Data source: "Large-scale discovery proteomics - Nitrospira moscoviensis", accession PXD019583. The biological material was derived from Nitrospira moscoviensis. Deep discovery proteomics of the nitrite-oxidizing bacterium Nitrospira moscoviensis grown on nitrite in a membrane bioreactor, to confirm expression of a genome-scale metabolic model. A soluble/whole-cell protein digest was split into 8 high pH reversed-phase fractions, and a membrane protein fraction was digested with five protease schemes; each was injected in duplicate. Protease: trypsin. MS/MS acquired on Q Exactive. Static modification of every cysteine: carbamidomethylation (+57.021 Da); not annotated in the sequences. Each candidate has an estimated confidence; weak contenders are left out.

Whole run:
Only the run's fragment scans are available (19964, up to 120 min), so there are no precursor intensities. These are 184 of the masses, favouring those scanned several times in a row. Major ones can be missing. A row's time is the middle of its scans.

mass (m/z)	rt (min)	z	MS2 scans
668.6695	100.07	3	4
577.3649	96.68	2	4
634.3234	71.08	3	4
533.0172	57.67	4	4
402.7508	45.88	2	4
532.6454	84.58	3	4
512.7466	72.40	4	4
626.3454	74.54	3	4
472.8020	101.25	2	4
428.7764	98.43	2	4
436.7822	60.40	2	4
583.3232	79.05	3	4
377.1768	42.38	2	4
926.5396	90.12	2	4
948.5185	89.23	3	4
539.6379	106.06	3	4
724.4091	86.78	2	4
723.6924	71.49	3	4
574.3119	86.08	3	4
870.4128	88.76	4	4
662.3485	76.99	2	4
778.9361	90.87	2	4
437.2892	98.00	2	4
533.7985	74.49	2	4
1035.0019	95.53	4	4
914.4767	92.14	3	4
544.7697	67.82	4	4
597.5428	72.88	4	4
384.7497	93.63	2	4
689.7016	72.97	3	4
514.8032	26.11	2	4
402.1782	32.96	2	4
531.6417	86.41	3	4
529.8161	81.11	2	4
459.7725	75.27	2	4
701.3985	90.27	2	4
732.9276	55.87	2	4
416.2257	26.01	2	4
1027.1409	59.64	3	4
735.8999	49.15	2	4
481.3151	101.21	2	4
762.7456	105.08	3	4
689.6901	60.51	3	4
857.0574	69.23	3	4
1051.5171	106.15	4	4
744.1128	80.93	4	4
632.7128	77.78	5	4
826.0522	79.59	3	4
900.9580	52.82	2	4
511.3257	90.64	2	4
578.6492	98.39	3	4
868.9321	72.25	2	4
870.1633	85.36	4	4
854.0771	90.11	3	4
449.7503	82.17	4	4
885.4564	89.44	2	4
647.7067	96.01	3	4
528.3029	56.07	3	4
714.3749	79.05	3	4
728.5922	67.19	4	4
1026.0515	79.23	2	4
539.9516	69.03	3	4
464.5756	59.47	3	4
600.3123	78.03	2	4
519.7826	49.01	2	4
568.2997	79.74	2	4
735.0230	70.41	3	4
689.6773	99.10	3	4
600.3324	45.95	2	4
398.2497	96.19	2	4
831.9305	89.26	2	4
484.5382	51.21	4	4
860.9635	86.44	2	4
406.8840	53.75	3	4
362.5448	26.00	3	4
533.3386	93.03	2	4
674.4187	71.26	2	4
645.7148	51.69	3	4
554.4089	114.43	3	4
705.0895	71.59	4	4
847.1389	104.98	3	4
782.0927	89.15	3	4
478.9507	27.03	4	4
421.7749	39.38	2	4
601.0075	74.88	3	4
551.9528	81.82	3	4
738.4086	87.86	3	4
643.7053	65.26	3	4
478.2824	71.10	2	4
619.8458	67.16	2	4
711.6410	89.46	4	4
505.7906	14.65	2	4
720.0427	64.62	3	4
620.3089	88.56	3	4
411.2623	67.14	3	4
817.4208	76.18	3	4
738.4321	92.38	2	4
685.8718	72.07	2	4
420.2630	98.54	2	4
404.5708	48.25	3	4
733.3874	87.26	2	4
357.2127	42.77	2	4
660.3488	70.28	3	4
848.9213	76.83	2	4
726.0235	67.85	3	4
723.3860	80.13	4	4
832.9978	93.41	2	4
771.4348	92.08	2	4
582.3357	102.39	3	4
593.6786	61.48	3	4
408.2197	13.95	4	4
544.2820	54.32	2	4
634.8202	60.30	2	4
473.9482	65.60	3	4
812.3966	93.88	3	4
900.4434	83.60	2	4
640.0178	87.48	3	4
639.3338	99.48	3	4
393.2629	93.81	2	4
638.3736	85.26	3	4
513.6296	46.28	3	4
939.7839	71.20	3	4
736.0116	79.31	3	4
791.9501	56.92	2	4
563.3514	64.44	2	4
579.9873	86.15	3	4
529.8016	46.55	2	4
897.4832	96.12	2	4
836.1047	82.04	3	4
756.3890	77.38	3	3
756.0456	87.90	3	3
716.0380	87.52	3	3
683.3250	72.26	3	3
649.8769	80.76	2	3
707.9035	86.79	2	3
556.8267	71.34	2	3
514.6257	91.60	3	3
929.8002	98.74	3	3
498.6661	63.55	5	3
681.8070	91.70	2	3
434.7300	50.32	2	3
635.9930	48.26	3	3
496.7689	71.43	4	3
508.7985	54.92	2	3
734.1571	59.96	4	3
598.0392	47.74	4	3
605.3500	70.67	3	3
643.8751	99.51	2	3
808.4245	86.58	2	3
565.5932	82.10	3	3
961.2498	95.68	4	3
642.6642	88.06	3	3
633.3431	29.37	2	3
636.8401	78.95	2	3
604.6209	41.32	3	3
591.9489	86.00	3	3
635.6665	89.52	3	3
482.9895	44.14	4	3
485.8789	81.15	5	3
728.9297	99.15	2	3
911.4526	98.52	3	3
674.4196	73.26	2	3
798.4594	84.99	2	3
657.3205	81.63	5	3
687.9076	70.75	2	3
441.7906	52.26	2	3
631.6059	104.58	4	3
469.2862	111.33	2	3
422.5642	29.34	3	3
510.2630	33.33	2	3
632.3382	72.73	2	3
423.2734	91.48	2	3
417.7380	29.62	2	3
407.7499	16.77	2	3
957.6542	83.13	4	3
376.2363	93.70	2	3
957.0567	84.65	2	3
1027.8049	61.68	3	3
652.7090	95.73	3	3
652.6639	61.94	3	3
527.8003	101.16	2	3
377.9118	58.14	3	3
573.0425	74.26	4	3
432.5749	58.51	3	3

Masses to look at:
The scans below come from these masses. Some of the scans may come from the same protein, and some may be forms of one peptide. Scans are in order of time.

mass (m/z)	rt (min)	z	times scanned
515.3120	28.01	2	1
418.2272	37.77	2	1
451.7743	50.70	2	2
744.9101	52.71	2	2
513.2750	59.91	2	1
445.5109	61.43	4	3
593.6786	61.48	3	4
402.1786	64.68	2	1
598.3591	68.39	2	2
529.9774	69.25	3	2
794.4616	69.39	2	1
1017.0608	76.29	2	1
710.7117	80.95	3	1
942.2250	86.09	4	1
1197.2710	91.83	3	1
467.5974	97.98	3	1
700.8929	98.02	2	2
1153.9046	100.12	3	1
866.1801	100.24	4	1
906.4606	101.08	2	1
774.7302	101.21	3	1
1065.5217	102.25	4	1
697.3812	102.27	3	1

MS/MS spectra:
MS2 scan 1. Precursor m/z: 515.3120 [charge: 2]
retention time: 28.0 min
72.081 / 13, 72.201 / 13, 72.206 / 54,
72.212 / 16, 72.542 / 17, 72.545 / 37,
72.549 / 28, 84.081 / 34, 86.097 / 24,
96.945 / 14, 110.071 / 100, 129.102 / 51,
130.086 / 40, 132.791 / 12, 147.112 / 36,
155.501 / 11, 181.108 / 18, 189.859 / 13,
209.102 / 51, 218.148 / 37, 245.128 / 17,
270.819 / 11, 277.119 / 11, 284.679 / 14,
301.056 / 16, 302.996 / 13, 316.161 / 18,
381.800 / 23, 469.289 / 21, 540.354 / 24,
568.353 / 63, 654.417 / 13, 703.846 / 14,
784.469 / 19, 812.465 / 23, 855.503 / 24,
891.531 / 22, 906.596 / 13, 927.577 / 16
Peptide call: RLQAVPFAK
ID confidence: 98%
From: DnaK suppressor protein (Modular protein) (dksA, A0A0K2G9N8)
Fragment ions: b(5) (568.353), y(1)-H2O (129.102), y(1)-NH3 (130.086), y(2) (218.148), y(1) (147.112), imm. K-NH3 (84.081), a(5) (540.354), imm. L/I (86.097), b(7) (812.465), b(4) (469.289), int(PFA) (316.161), b(5)^2 (284.679), imm. V (72.081)

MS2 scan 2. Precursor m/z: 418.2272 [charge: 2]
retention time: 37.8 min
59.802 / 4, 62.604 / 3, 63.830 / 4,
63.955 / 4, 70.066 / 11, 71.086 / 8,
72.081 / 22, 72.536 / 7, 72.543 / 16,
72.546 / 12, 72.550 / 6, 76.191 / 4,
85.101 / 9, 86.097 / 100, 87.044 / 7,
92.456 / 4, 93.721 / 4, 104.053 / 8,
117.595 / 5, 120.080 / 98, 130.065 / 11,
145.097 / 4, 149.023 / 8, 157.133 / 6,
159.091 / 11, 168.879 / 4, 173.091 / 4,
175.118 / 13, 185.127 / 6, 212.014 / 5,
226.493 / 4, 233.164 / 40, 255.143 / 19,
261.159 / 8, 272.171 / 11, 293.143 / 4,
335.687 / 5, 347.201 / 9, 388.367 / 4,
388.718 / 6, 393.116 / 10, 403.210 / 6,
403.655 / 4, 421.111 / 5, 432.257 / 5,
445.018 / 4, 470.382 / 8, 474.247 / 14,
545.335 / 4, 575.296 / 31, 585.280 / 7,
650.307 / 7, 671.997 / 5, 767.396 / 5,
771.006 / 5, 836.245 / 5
Peptide call: FLTAMPR
ID confidence: 99%
From: Metallophosphoesterase (NITMOv2_4169, A0A0K2GI66)
Fragment ions: imm. L/I (86.097), imm. F (120.080), a(2) (233.164), y(5) (575.296), y(2)-NH3 (255.143), y(4) (474.247), y(1) (175.118), imm. P (70.066), y(2) (272.171), imm. M (104.053), b(2) (261.159), y(3) (403.210), y(6)-H2O^2 (335.687), int(TA) (173.091), int(TA-CO) (145.097)

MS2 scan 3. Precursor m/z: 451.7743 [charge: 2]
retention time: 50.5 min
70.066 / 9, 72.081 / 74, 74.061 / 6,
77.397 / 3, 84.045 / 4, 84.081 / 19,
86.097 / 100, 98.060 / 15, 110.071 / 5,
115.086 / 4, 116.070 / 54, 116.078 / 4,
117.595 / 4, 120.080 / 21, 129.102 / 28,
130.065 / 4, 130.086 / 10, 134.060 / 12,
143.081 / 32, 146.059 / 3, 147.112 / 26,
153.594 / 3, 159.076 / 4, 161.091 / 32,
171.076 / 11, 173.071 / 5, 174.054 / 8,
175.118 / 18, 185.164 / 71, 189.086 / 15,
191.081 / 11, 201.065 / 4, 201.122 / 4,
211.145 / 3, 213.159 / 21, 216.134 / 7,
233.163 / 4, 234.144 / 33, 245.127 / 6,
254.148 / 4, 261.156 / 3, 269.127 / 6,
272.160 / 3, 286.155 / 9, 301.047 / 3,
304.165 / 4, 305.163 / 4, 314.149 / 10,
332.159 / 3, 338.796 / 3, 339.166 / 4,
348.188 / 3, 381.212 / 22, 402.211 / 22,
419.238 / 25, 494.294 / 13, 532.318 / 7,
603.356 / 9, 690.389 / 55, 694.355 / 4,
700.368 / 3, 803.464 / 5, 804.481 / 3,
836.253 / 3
Peptide call: VLSAIPFR
ID confidence: 99%
From: PIN domain-containing protein (NITMOv2_4423, A0A0K2GIK8)
Fragment ions: imm. L/I (86.097), imm. V (72.081), a(2) (185.164), y(6) (690.389), y(3) (419.238), y(3)-NH3 (402.211), b(2) (213.159), imm. F (120.080), y(1) (175.118), y(5) (603.356), imm. P (70.066), y(4) (532.318), int(PF) (245.127), y(7) (803.464), int(SA) (159.076), int(LSA-H2O) (254.148), y(2)-NH3 (305.163), int(LS) (201.122), int(LSA) (272.160), int(IP) (211.145)

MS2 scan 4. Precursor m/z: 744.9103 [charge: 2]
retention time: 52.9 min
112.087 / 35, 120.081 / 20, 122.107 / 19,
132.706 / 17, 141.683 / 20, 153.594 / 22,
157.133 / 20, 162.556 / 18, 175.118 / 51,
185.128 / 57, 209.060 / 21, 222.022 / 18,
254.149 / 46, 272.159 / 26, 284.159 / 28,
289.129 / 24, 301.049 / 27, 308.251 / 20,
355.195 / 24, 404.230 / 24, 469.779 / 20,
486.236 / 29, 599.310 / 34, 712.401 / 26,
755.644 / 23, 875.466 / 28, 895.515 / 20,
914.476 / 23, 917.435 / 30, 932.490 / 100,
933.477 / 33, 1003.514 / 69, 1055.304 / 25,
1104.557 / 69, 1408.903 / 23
Peptide call: IASLTAGYLISSHR
ID confidence: 99%
From: Nicotinate-nucleotide--dimethylbenzimidazole phosphoribosyltransferase (cobT, A0A0K2GBR3)
Fragment ions: y(8) (932.490), y(10) (1104.557), y(9) (1003.514), b(2) (185.128), y(1) (175.118), b(3)-H2O (254.149), imm. R-NH3 (112.087), y(4) (486.236), y(7) (875.466), y(6) (712.401), b(3) (272.159), y(8)-H2O (914.476), a(2) (157.133)

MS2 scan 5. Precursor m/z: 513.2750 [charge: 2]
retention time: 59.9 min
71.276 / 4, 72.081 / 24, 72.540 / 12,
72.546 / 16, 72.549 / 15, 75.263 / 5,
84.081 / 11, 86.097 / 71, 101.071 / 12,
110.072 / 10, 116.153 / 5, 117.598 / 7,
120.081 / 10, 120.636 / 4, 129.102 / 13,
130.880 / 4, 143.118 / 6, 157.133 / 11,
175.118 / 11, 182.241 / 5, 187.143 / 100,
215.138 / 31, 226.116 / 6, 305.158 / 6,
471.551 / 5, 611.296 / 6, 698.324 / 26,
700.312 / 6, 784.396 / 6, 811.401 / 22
Peptide call: TLISASMFR
ID confidence: 99%
From: Molybdopterin-synthase adenylyltransferase (moeB, A0A0K2GDY5)
Fragment ions: a(2) (187.143), imm. L/I (86.097), b(2) (215.138), y(6) (698.324), y(7) (811.401), y(1) (175.118), imm. F (120.081), y(5) (611.296), y(2)-NH3 (305.158)

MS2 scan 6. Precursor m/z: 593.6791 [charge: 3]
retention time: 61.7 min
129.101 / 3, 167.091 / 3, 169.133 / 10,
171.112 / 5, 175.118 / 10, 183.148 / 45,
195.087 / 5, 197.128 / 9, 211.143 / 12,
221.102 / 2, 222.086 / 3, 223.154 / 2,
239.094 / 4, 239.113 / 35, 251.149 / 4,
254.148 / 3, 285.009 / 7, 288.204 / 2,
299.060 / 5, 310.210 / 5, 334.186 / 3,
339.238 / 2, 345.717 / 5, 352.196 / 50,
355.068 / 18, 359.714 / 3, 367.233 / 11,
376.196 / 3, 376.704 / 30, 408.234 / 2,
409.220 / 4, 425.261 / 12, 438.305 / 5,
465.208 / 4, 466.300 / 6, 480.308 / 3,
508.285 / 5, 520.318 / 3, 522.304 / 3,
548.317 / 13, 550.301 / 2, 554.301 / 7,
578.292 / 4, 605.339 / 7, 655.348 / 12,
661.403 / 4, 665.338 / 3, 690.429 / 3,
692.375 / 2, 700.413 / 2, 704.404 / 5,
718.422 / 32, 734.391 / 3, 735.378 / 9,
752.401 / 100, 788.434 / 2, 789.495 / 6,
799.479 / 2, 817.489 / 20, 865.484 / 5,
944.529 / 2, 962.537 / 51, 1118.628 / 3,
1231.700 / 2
Peptide call: THLPVIGVPIPTEHLR
ID confidence: 99%
From: N5-carboxyaminoimidazole ribonucleotide mutase (purE, A0A0K2GI72)
Fragment ions: y(6) (752.401), y(8) (962.537), b(3) (352.196), int(LP-CO) (183.148), b(2) (239.113), b(7) (718.422), y(6)^2 (376.704), b(8) (817.489), b(5) (548.317), y(5) (655.348), y(3) (425.261), int(LP) (211.143), int(PVIG) (367.233), y(1) (175.118), int(PV-CO) (169.133), int(PV) (197.128), y(6)-NH3 (735.378), y(4) (554.301), int(PVIGV) (466.300), a(8) (789.495), int(LPV) (310.210), y(7) (865.484), int(IG) (171.112), int(PTEHL) (578.292), int(HL) (251.149), int(PTEH) (465.208), b(6) (661.403), y(10) (1118.628), a(7) (690.429), int(GVP) (254.148), b(3)-H2O (334.186), y(9)-H2O^2 (522.304), y(6)-H2O (734.391), a(5) (520.318), b(7)^2 (359.714), b(7)-H2O (700.413), y(3)-NH3 (408.234), int(HL-CO) (223.154), y(2) (288.204), y(8)-H2O (944.529), b(8)-H2O (799.479), y(11) (1231.700), b(2)-H2O (221.102)

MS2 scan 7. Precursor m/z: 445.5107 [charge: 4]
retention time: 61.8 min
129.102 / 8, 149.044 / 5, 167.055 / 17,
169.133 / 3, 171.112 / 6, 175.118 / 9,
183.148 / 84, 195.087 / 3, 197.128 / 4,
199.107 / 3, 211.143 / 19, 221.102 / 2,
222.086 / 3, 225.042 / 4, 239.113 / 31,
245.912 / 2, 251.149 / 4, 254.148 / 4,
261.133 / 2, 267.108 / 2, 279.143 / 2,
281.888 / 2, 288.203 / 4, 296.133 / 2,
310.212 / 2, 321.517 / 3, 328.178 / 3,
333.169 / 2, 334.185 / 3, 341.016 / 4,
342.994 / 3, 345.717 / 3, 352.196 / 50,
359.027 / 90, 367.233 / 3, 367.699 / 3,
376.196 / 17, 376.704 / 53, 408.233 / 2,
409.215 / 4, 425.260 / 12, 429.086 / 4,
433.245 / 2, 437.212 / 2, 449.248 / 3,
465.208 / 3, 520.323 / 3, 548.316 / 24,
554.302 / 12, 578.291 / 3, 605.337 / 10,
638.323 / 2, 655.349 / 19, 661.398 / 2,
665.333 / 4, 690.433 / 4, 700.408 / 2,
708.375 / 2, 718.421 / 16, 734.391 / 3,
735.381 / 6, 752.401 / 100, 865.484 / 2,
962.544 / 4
The same neutral mass as scan 6, in a different charge state and at about the same time. The peaks in common include that scan's y(2), y(3), y(4), y(5), y(6), y(6)^2, y(7) and y(8).
Peptide call: THLPVIGVPIPTEHLR
ID confidence: 99%
From: N5-carboxyaminoimidazole ribonucleotide mutase (purE, A0A0K2GI72)
Fragment ions: y(6) (752.401), int(LP-CO) (183.148), y(6)^2 (376.704), b(3) (352.196), b(2) (239.113), b(5) (548.316), y(5) (655.349), int(LP) (211.143), b(7) (718.421), y(4) (554.302), y(3) (425.260), y(1) (175.118), int(IG) (171.112), y(6)-NH3 (735.381), y(8) (962.544), int(HL) (251.149), y(2) (288.203), int(PV) (197.128), int(GVP) (254.148), int(PV-CO) (169.133), a(5) (520.323), y(8)^3 (321.517), int(PT) (199.107), int(PVIG) (367.233), int(PTEH) (465.208), b(4) (449.248), y(6)-H2O (734.391), b(3)-H2O (334.185), int(PTEHL) (578.291), y(5)^2 (328.178), y(6)-H2O^2 (367.699), y(3)-NH3 (408.233), y(7) (865.484), b(7)-H2O (700.408), b(2)-H2O (221.102), b(6) (661.398), y(7)^2 (433.245), int(LPV) (310.212), y(5)-NH3 (638.323), int(EH) (267.108)

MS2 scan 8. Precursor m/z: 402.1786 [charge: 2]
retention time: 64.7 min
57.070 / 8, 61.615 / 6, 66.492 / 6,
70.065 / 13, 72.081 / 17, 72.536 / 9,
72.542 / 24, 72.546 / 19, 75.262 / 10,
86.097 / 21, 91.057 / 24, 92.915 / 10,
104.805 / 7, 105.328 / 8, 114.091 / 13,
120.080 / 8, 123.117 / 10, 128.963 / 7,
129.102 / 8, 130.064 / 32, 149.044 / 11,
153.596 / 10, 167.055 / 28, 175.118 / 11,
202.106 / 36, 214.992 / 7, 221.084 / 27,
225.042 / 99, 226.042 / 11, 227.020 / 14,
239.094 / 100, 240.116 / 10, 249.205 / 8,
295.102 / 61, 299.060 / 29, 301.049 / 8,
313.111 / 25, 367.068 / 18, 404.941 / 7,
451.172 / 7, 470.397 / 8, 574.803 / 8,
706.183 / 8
Peptide call: no confident match

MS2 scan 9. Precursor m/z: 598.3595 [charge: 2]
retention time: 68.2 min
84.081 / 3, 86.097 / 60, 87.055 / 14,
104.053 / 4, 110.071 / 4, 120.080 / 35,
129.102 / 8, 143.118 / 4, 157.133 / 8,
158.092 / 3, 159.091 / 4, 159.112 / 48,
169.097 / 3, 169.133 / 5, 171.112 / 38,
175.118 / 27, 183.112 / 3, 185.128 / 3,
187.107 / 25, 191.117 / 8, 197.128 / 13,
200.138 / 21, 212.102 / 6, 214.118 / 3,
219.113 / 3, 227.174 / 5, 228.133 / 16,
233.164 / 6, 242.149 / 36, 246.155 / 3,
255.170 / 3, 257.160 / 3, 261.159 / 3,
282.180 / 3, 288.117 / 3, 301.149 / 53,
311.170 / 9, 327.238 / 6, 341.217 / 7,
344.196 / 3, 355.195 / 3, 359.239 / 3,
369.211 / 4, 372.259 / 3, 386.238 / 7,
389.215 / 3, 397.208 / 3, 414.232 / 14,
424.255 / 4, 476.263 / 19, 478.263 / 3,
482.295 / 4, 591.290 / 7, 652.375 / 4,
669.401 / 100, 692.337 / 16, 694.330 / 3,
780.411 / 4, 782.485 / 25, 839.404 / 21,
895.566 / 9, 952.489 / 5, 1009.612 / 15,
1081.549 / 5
Peptide call: SVNLLPNVLAR
ID confidence: 99%
From: D-alanine aminotransferase (dat, A0A0K2GIU1)
Fragment ions: y(6) (669.401), imm. L/I (86.097), b(3) (301.149), a(2) (159.112), y(1) (175.118), y(7) (782.485), b(2) (187.107), int(NL-CO) (200.138), int(NL) (228.133), y(9) (1009.612), imm. N (87.055), b(4) (414.232), int(PNV) (311.170), y(8) (895.566), int(LA-CO) (157.133), int(NLL) (341.217), a(4) (386.238), int(PN) (212.102), int(LL) (227.174), y(6)-NH3 (652.375), int(LPNV) (424.255), b(2)-H2O (169.097), int(VN) (214.118), int(LA) (185.128), y(2) (246.155), y(1)-NH3 (158.092), y(3) (359.239), b(4)-NH3 (397.208)
Probably mixed in: LGALFTDAMVR (2+), giving b(2) (171.112), b(3) (242.149), y(4) (476.263), y(5) (591.290), y(6) (692.337), y(7) (839.404), y(8) (952.489)

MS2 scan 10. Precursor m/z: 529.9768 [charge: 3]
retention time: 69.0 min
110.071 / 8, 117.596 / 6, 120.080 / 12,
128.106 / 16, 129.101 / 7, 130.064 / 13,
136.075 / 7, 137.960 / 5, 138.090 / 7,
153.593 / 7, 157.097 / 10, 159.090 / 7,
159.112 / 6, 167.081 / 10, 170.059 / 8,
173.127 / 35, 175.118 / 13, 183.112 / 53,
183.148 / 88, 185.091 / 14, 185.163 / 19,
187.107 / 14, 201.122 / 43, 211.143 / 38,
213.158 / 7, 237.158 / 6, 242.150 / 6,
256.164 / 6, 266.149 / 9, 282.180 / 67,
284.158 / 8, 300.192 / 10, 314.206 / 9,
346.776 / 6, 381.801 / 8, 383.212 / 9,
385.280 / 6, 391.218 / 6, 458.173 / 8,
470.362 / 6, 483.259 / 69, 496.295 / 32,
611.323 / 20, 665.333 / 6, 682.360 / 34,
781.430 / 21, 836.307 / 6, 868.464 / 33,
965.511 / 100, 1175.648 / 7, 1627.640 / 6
Peptide call: VTVLPIPSVADLHAR
ID confidence: 99%
From: DEAD-box ATP-dependent RNA helicase RhpA (deaD, A0A0K2GCU7)
Fragment ions: y(9) (965.511), int(LP-CO) (183.148), y(9)^2 (483.259), b(3)-H2O (282.180), b(2)-H2O (183.112), b(2) (201.122), int(LP) (211.143), a(2) (173.127), y(6) (682.360), y(8) (868.464), y(4) (496.295), y(7) (781.430), y(5) (611.323), int(VL-CO) (185.163), int(PS) (185.091), int(SV) (187.107), y(1) (175.118), int(PS-H2O) (167.081), int(PS-CO) (157.097), b(3) (300.192), int(TVL) (314.206), int(PSV-H2O) (266.149), y(3) (383.212), imm. H (110.071), int(PSV) (284.158), int(VL) (213.158), y(11) (1175.648), y(6)-NH3 (665.333), int(SV-CO) (159.112), y(7)^2 (391.218)

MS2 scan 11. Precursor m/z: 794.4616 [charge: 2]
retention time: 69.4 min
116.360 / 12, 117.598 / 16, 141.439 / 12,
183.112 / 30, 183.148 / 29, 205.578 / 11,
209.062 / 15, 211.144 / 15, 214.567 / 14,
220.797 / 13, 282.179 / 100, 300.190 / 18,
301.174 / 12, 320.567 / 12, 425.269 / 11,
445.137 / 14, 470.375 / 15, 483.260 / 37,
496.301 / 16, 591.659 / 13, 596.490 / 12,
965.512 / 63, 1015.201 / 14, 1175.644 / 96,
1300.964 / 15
The same neutral mass as scan 10, at another charge and at about the same time. Shared peaks include that scan's b(3), y(4), y(9), y(9)^2 and y(11).
Peptide call: VTVLPIPSVADLHAR
ID confidence: 90%
From: DEAD-box ATP-dependent RNA helicase RhpA (deaD, A0A0K2GCU7)
Fragment ions: b(3)-H2O (282.179), y(11) (1175.644), y(9) (965.512), y(9)^2 (483.260), b(2)-H2O (183.112), int(LP-CO) (183.148), b(3) (300.190), y(4) (496.301), int(LP) (211.144)

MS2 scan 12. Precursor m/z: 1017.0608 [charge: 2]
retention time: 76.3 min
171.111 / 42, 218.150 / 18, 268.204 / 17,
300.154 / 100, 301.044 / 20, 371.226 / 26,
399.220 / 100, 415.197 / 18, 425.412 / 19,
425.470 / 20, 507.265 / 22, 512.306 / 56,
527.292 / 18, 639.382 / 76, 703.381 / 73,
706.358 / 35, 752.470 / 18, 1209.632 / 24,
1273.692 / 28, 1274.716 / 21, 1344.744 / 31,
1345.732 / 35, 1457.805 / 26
Peptide call: GIEVIIAGAGGAAHLPGM(ox)LAAK
ID confidence: 90%
From: N5-carboxyaminoimidazole ribonucleotide mutase (purE, A0A0K2GI72)
Fragment ions: b(4) (399.220), b(3) (300.154), y(7)-CH4SO (639.382), y(7) (703.381), b(5) (512.306), b(2) (171.111), y(15)-CH4SO (1273.692), a(4) (371.226), y(17)-CH4SO (1457.805), y(13) (1209.632), int(LPGM(ox)) (415.197), y(2) (218.150)

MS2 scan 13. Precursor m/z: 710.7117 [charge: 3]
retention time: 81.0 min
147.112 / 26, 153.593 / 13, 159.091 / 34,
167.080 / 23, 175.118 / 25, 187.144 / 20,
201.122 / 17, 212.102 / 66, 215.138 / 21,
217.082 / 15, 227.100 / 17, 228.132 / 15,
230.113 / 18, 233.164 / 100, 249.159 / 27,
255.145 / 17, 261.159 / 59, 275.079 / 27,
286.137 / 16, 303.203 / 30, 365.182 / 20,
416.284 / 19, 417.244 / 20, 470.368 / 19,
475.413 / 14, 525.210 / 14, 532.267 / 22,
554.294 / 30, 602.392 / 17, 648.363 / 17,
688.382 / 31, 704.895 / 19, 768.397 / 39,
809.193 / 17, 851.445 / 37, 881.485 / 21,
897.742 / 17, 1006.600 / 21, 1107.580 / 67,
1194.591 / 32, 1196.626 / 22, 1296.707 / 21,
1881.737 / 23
Peptide call: GTAYITDIGMTGPLHSVIGVK
ID confidence: 90%
From: Metallophosphoesterase (NITMOv2_4169, A0A0K2GI66)
Fragment ions: b(3)-H2O (212.102), y(3) (303.203), y(1) (147.112), y(10) (1006.600), y(14)^2 (704.895), y(4) (416.284), b(3) (230.113), y(13)^2 (648.363), y(6) (602.392), int(DIG) (286.137)
Probably mixed in: LFINCATLSPEIHVDIER (3+), giving y(1) (175.118), b(2) (261.159), y(3) (417.244), y(4) (532.267), y(6) (768.397), y(7) (881.485), y(9) (1107.580)

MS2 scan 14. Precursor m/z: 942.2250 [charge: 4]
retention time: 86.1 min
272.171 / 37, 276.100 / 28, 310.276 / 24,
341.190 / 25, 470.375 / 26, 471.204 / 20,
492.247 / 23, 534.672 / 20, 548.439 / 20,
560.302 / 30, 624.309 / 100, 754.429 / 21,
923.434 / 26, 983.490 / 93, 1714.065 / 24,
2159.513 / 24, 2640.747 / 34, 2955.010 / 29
Peptide call: none found

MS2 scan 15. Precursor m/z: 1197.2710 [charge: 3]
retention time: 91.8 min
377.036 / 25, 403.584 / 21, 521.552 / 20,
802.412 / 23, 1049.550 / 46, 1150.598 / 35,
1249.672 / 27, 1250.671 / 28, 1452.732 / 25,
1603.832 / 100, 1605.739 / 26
Peptide call: KAIVVMGADHGVAEEGVSAYPQEVTGQMLLNFAR at M+2
ID confidence: 60%
From: Nicotinate-nucleotide--dimethylbenzimidazole phosphoribosyltransferase (cobT, A0A0K2GBR3), if the peptide is right
Fragment ions: y(14) (1603.832), y(9) (1049.550), y(10) (1150.598), b(13)+i (1250.671), b(13) (1249.672), y(14)^2 (802.412)

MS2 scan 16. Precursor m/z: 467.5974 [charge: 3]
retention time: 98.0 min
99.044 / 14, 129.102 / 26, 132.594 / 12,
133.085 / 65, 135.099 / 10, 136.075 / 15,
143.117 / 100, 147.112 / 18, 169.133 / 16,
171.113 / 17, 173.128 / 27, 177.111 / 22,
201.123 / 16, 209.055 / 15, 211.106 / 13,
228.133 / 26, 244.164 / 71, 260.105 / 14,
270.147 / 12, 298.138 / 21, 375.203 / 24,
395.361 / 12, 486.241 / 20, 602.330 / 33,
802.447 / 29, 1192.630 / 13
Peptide call: GLDSLLSIVQMPK
ID confidence: 99%
From: N5-carboxyaminoimidazole ribonucleotide mutase (purE, A0A0K2GI72)
Fragment ions: a(2) (143.117), y(2) (244.164), y(5) (602.330), y(7) (802.447), int(SL-CO) (173.128), int(VQ) (228.133), y(1)-H2O (129.102), y(3) (375.203), y(4)-NH3 (486.241), y(1) (147.112), b(2) (171.113), int(SL) (201.123), int(QM) (260.105)

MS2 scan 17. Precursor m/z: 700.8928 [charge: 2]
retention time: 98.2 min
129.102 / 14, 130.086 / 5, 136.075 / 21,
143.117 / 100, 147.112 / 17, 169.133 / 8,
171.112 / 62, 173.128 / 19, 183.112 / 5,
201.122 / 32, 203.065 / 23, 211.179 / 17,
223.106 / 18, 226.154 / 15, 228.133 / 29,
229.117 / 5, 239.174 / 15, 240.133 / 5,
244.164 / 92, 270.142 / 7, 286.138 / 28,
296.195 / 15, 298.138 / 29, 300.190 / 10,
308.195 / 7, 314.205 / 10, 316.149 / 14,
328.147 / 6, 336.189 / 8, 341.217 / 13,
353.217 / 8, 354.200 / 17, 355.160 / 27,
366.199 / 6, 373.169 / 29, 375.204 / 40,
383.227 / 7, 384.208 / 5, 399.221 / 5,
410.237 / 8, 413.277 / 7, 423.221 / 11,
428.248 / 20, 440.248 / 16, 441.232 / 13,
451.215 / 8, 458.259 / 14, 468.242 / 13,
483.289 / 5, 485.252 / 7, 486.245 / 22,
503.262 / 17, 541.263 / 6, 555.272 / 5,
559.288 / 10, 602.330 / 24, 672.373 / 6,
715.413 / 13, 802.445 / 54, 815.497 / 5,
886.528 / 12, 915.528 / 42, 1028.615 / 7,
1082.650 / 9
The same neutral mass as scan 16, in a different charge state and at about the same time. The peaks in common include scan 16's b(2), y(1), y(2), y(3), y(5) and y(7).
Peptide call: GLDSLLSIVQMPK
ID confidence: 99%
From: N5-carboxyaminoimidazole ribonucleotide mutase (purE, A0A0K2GI72)
Fragment ions: a(2) (143.117), y(2) (244.164), b(2) (171.112), y(7) (802.445), y(8) (915.528), y(3) (375.204), int(SL) (201.122), b(4) (373.169), int(VQ) (228.133), int(LDS-H2O) (298.138), b(3) (286.138), b(4)-H2O (355.160), y(5) (602.330), int(DS) (203.065), int(SIVQ) (428.248), int(SL-CO) (173.128), y(1) (147.112), y(4) (503.262), int(SLL-H2O) (296.195), y(2)-H2O (226.154), y(1)-H2O (129.102), int(LDS) (316.149), int(IVQ) (341.217), b(5)-H2O (468.242), y(6) (715.413), int(SIV) (300.190), int(SLL) (314.205), y(9) (1028.615), y(4)-H2O (485.252), int(LD) (229.117), int(SL-H2O) (183.112), y(1)-NH3 (130.086)

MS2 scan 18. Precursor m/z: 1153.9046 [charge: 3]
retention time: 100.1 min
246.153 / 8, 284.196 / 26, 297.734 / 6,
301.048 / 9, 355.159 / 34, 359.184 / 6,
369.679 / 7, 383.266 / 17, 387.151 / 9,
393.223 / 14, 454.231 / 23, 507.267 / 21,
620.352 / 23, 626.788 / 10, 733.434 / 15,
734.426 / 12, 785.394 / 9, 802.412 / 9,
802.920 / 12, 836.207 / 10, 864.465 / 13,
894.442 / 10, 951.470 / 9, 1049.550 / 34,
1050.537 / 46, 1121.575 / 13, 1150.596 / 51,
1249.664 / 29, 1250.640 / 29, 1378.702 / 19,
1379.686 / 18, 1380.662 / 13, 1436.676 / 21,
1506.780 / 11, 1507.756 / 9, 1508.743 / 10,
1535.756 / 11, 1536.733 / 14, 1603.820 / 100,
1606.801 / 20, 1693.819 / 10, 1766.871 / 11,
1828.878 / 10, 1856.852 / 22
Peptide call: AIVVMGADHGVAEEGVSAYPQEVTGQMLLNFAR
ID confidence: 99%
From: Nicotinate-nucleotide--dimethylbenzimidazole phosphoribosyltransferase (cobT, A0A0K2GBR3)
Fragment ions: y(14) (1603.820), y(10) (1150.596), b(11) (1050.537), y(9) (1049.550), int(PQE) (355.159), b(13) (1250.640), y(11) (1249.664), b(3) (284.196), y(5) (620.352), int(PQEV) (454.231), b(19) (1856.852), b(15) (1436.676), y(4) (507.267), y(12) (1378.702), b(14) (1379.686), b(4) (383.266), y(6) (733.434), y(3) (393.223), b(12) (1121.575), y(7) (864.465), y(14)^2+i (802.920), y(15) (1766.871), b(16) (1535.756), y(13) (1506.780), b(9) (894.442), a(19) (1828.878), b(18) (1693.819), int(AEEG) (387.151), y(14)^2 (802.412), a(16) (1507.756), b(10) (951.470), y(2) (246.153)

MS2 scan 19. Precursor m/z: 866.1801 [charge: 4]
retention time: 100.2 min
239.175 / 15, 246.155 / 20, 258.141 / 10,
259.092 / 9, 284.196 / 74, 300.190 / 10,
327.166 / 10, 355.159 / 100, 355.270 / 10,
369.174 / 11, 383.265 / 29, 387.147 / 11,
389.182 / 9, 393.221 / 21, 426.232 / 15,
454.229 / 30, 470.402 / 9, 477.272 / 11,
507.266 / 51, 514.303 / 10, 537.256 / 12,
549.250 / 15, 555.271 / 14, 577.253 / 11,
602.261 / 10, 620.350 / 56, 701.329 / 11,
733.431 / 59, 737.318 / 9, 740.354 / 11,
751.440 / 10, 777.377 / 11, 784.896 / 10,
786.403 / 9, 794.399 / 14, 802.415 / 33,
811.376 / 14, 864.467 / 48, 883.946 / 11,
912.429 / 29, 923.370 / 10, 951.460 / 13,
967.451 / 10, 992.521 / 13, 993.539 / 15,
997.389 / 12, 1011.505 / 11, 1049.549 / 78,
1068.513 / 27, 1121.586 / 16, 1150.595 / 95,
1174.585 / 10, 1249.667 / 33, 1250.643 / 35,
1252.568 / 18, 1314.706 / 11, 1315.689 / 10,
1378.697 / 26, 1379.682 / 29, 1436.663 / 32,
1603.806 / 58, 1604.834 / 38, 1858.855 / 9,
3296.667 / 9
Peptide call: AIVVMGADHGVAEEGVSAYPQEVTGQMLLNFAR at M+2
ID confidence: 99%
From: Nicotinate-nucleotide--dimethylbenzimidazole phosphoribosyltransferase (cobT, A0A0K2GBR3)
Fragment ions: int(PQE) (355.159), y(10) (1150.595), y(9) (1049.549), b(3) (284.196), y(6) (733.431), y(14) (1603.806), y(5) (620.350), y(4) (507.266), y(7) (864.467), y(14)^2 (802.415), y(11) (1249.667), b(15) (1436.663), int(PQEV) (454.229), b(4) (383.265), b(14) (1379.682), y(12) (1378.697), y(3) (393.221), y(2) (246.155), b(12) (1121.586), int(PQEVT) (555.271), y(8) (992.521), b(10) (951.460), y(15)^2 (883.946), int(AEEG) (387.147), a(4) (355.270), b(5) (514.303), int(YPQ) (389.182), int(EE) (259.092)

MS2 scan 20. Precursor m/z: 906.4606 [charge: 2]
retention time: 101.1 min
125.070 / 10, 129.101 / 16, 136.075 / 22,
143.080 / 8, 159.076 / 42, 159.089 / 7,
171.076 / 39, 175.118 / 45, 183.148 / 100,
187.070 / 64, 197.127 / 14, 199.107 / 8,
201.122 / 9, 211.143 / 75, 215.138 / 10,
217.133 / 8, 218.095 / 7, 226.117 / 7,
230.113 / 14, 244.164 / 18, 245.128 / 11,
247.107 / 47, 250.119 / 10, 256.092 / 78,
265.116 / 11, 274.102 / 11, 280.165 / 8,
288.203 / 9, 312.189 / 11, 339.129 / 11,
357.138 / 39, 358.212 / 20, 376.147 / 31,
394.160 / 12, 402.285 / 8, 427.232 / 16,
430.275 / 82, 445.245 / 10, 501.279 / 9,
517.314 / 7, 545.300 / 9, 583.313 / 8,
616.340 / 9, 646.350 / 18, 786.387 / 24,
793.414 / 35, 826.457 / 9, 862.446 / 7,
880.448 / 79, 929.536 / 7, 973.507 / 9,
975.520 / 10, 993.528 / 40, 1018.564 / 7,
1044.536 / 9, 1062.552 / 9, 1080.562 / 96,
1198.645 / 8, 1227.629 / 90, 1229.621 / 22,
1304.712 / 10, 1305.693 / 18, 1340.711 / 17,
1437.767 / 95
Peptide call: DASTPLFSLSFTDAALR
ID confidence: 99%
From: Lipoprotein (NITMOv2_1120, A0A0K2G9A4)
Fragment ions: int(PL-CO) (183.148), y(10) (1080.562), y(13) (1437.767), y(11) (1227.629), y(4) (430.275), y(8) (880.448), b(3)-H2O (256.092), int(PL) (211.143), b(2) (187.070), y(1) (175.118), a(2) (159.076), y(9) (993.528), b(4)-H2O (357.138), y(7) (793.414), int(PLF) (358.212), y(6) (646.350), y(12) (1340.711), b(3) (274.102), int(TPL) (312.189), int(PLFS) (445.245), y(9)-H2O (975.520), int(SL) (201.122), y(10)-H2O (1062.552), y(5) (545.300), y(2) (288.203), int(TP) (199.107), int(AA) (143.080)

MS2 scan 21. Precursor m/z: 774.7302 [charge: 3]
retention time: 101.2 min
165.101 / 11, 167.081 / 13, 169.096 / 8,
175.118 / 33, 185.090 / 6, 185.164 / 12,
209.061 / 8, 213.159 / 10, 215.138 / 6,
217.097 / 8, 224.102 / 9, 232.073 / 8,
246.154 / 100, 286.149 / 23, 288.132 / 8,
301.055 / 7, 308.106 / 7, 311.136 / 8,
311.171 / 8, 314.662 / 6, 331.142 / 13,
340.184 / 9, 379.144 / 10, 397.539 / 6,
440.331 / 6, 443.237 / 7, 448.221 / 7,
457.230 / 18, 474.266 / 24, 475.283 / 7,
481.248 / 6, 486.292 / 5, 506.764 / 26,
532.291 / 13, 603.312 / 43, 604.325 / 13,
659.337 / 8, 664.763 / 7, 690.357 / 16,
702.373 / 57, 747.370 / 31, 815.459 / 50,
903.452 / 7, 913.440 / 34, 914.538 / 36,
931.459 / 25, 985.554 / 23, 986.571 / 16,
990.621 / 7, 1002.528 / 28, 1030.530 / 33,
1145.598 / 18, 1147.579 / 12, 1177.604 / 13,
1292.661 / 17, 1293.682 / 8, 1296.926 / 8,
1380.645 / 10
Peptide call: RFEVASGPSVFCAVLVELDAR
ID confidence: 99%
From: Metallophosphoesterase (NITMOv2_4169, A0A0K2GI66)
Fragment ions: y(2) (246.154), y(6) (702.373), y(7) (815.459), y(5) (603.312), y(8) (914.538), b(9)-H2O (913.440), b(10) (1030.530), y(1) (175.118), b(7) (747.370), a(10) (1002.528), b(10)-H2O^2 (506.764), b(9) (931.459), y(4) (474.266), y(9) (985.554), y(10) (1145.598), b(9)-H2O^2 (457.230), y(11) (1292.661), b(6) (690.357), b(4) (532.291), int(CAV) (331.142), int(PS-H2O) (167.081), b(11) (1177.604), int(VL-CO) (185.164), int(FCA) (379.144), int(VL) (213.159), int(CA) (232.073), int(FC) (308.106), int(PS) (185.090)

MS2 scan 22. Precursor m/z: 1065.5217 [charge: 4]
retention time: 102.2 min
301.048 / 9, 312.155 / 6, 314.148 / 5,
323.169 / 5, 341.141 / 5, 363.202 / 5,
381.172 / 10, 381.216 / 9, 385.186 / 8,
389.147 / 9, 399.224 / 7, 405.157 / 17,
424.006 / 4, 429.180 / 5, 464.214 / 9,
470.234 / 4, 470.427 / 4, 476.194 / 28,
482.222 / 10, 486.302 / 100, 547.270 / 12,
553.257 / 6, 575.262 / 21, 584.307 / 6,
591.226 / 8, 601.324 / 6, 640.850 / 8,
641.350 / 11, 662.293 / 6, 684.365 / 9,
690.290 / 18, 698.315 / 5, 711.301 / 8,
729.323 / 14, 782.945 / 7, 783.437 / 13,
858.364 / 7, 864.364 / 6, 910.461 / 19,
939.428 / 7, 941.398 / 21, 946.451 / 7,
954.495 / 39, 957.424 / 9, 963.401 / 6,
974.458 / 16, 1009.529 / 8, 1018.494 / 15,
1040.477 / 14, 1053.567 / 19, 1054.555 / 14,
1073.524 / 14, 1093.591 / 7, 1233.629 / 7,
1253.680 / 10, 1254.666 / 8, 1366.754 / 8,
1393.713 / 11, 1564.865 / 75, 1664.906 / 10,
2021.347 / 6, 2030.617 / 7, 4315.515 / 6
Peptide call: none found

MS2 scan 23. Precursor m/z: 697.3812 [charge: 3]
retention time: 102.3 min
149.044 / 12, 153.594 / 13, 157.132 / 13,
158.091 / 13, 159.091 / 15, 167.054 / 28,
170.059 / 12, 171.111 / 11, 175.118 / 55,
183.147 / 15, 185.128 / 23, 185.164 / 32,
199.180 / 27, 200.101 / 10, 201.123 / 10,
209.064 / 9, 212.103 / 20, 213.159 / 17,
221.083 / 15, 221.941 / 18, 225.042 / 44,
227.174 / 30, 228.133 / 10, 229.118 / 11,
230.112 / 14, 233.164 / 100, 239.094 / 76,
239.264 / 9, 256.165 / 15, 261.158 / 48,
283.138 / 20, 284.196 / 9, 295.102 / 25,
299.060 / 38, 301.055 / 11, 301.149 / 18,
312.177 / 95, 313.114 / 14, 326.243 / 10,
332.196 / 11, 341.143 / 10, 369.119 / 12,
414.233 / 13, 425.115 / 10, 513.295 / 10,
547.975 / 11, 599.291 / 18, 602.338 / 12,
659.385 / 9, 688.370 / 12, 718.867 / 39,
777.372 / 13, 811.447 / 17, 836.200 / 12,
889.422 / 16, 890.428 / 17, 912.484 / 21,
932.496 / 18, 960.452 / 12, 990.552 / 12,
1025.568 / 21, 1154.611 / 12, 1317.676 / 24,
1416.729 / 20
Peptide call: FLAASAIVYELTLVTADHR
ID confidence: 99%
From: PIN domain-containing protein (NITMOv2_4423, A0A0K2GIK8)
Fragment ions: a(2) (233.164), y(2) (312.177), y(1) (175.118), b(2) (261.158), y(11) (1317.676), y(9) (1025.568), y(8) (912.484), int(AAS-H2O) (212.103), y(12) (1416.729), int(AASA) (301.149), y(5) (599.291), y(7) (811.447), int(LAA) (256.165), int(AAS) (230.112), y(1)-NH3 (158.091), y(10) (1154.611), b(3) (332.196), y(9)^2 (513.295), int(AIV) (284.196)

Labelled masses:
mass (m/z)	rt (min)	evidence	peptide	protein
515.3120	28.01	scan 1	RLQAVPFAK	dksA
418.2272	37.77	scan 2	FLTAMPR	Metallophosphoesterase (A0A0K2GI66)
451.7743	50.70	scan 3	VLSAIPFR	PIN domain-containing protein (A0A0K2GIK8)
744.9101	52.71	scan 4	IASLTAGYLISSHR	cobT
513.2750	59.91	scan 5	TLISASMFR	moeB
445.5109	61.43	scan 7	THLPVIGVPIPTEHLR	purE
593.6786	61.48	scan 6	THLPVIGVPIPTEHLR	purE
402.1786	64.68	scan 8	not assigned	-
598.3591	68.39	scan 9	SVNLLPNVLAR	dat
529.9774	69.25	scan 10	VTVLPIPSVADLHAR	deaD
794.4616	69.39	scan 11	VTVLPIPSVADLHAR	deaD
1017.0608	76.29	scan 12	GIEVIIAGAGGAAHLPGM(ox)LAAK	purE
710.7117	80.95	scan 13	GTAYITDIGMTGPLHSVIGVK	Metallophosphoesterase (A0A0K2GI66)
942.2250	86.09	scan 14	not assigned	-
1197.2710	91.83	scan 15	KAIVVMGADHGVAEEGVSAYPQEVTGQMLLNFAR at M+2 (uncertain)	cobT, if the peptide is right
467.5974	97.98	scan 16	GLDSLLSIVQMPK	purE
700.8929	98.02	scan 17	GLDSLLSIVQMPK	purE
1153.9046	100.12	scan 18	AIVVMGADHGVAEEGVSAYPQEVTGQMLLNFAR	cobT
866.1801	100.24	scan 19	AIVVMGADHGVAEEGVSAYPQEVTGQMLLNFAR at M+2	cobT
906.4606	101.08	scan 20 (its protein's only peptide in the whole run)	DASTPLFSLSFTDAALR	Lipoprotein (A0A0K2G9A4) (rests on one peptide)
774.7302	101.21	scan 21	RFEVASGPSVFCAVLVELDAR	Metallophosphoesterase (A0A0K2GI66)
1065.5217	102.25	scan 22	not assigned	-
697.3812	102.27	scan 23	FLAASAIVYELTLVTADHR	PIN domain-containing protein (A0A0K2GIK8)

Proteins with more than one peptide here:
- Scans 2, 13 and 21: 3 peptides of Metallophosphoesterase (NITMOv2_4169, A0A0K2GI66). These scans cover residues 190-210 and 218-245 of its 259 residues.
- Scans 3 and 23: 2 peptides of PIN domain-containing protein (NITMOv2_4423, A0A0K2GIK8). These scans cover residues 67-74 and 100-118 of its 131 residues.
- Scans 4, 18 and 19: 2 peptides of Nicotinate-nucleotide--dimethylbenzimidazole phosphoribosyltransferase (cobT, A0A0K2GBR3). These scans cover residues 61-93 and 278-291 of its 352 residues. Scan 15 may belong here too.
- Scans 6, 7, 12, 16 and 17: 3 peptides of N5-carboxyaminoimidazole ribonucleotide mutase (purE, A0A0K2GI72). These scans cover residues 78-128 of its 196 residues.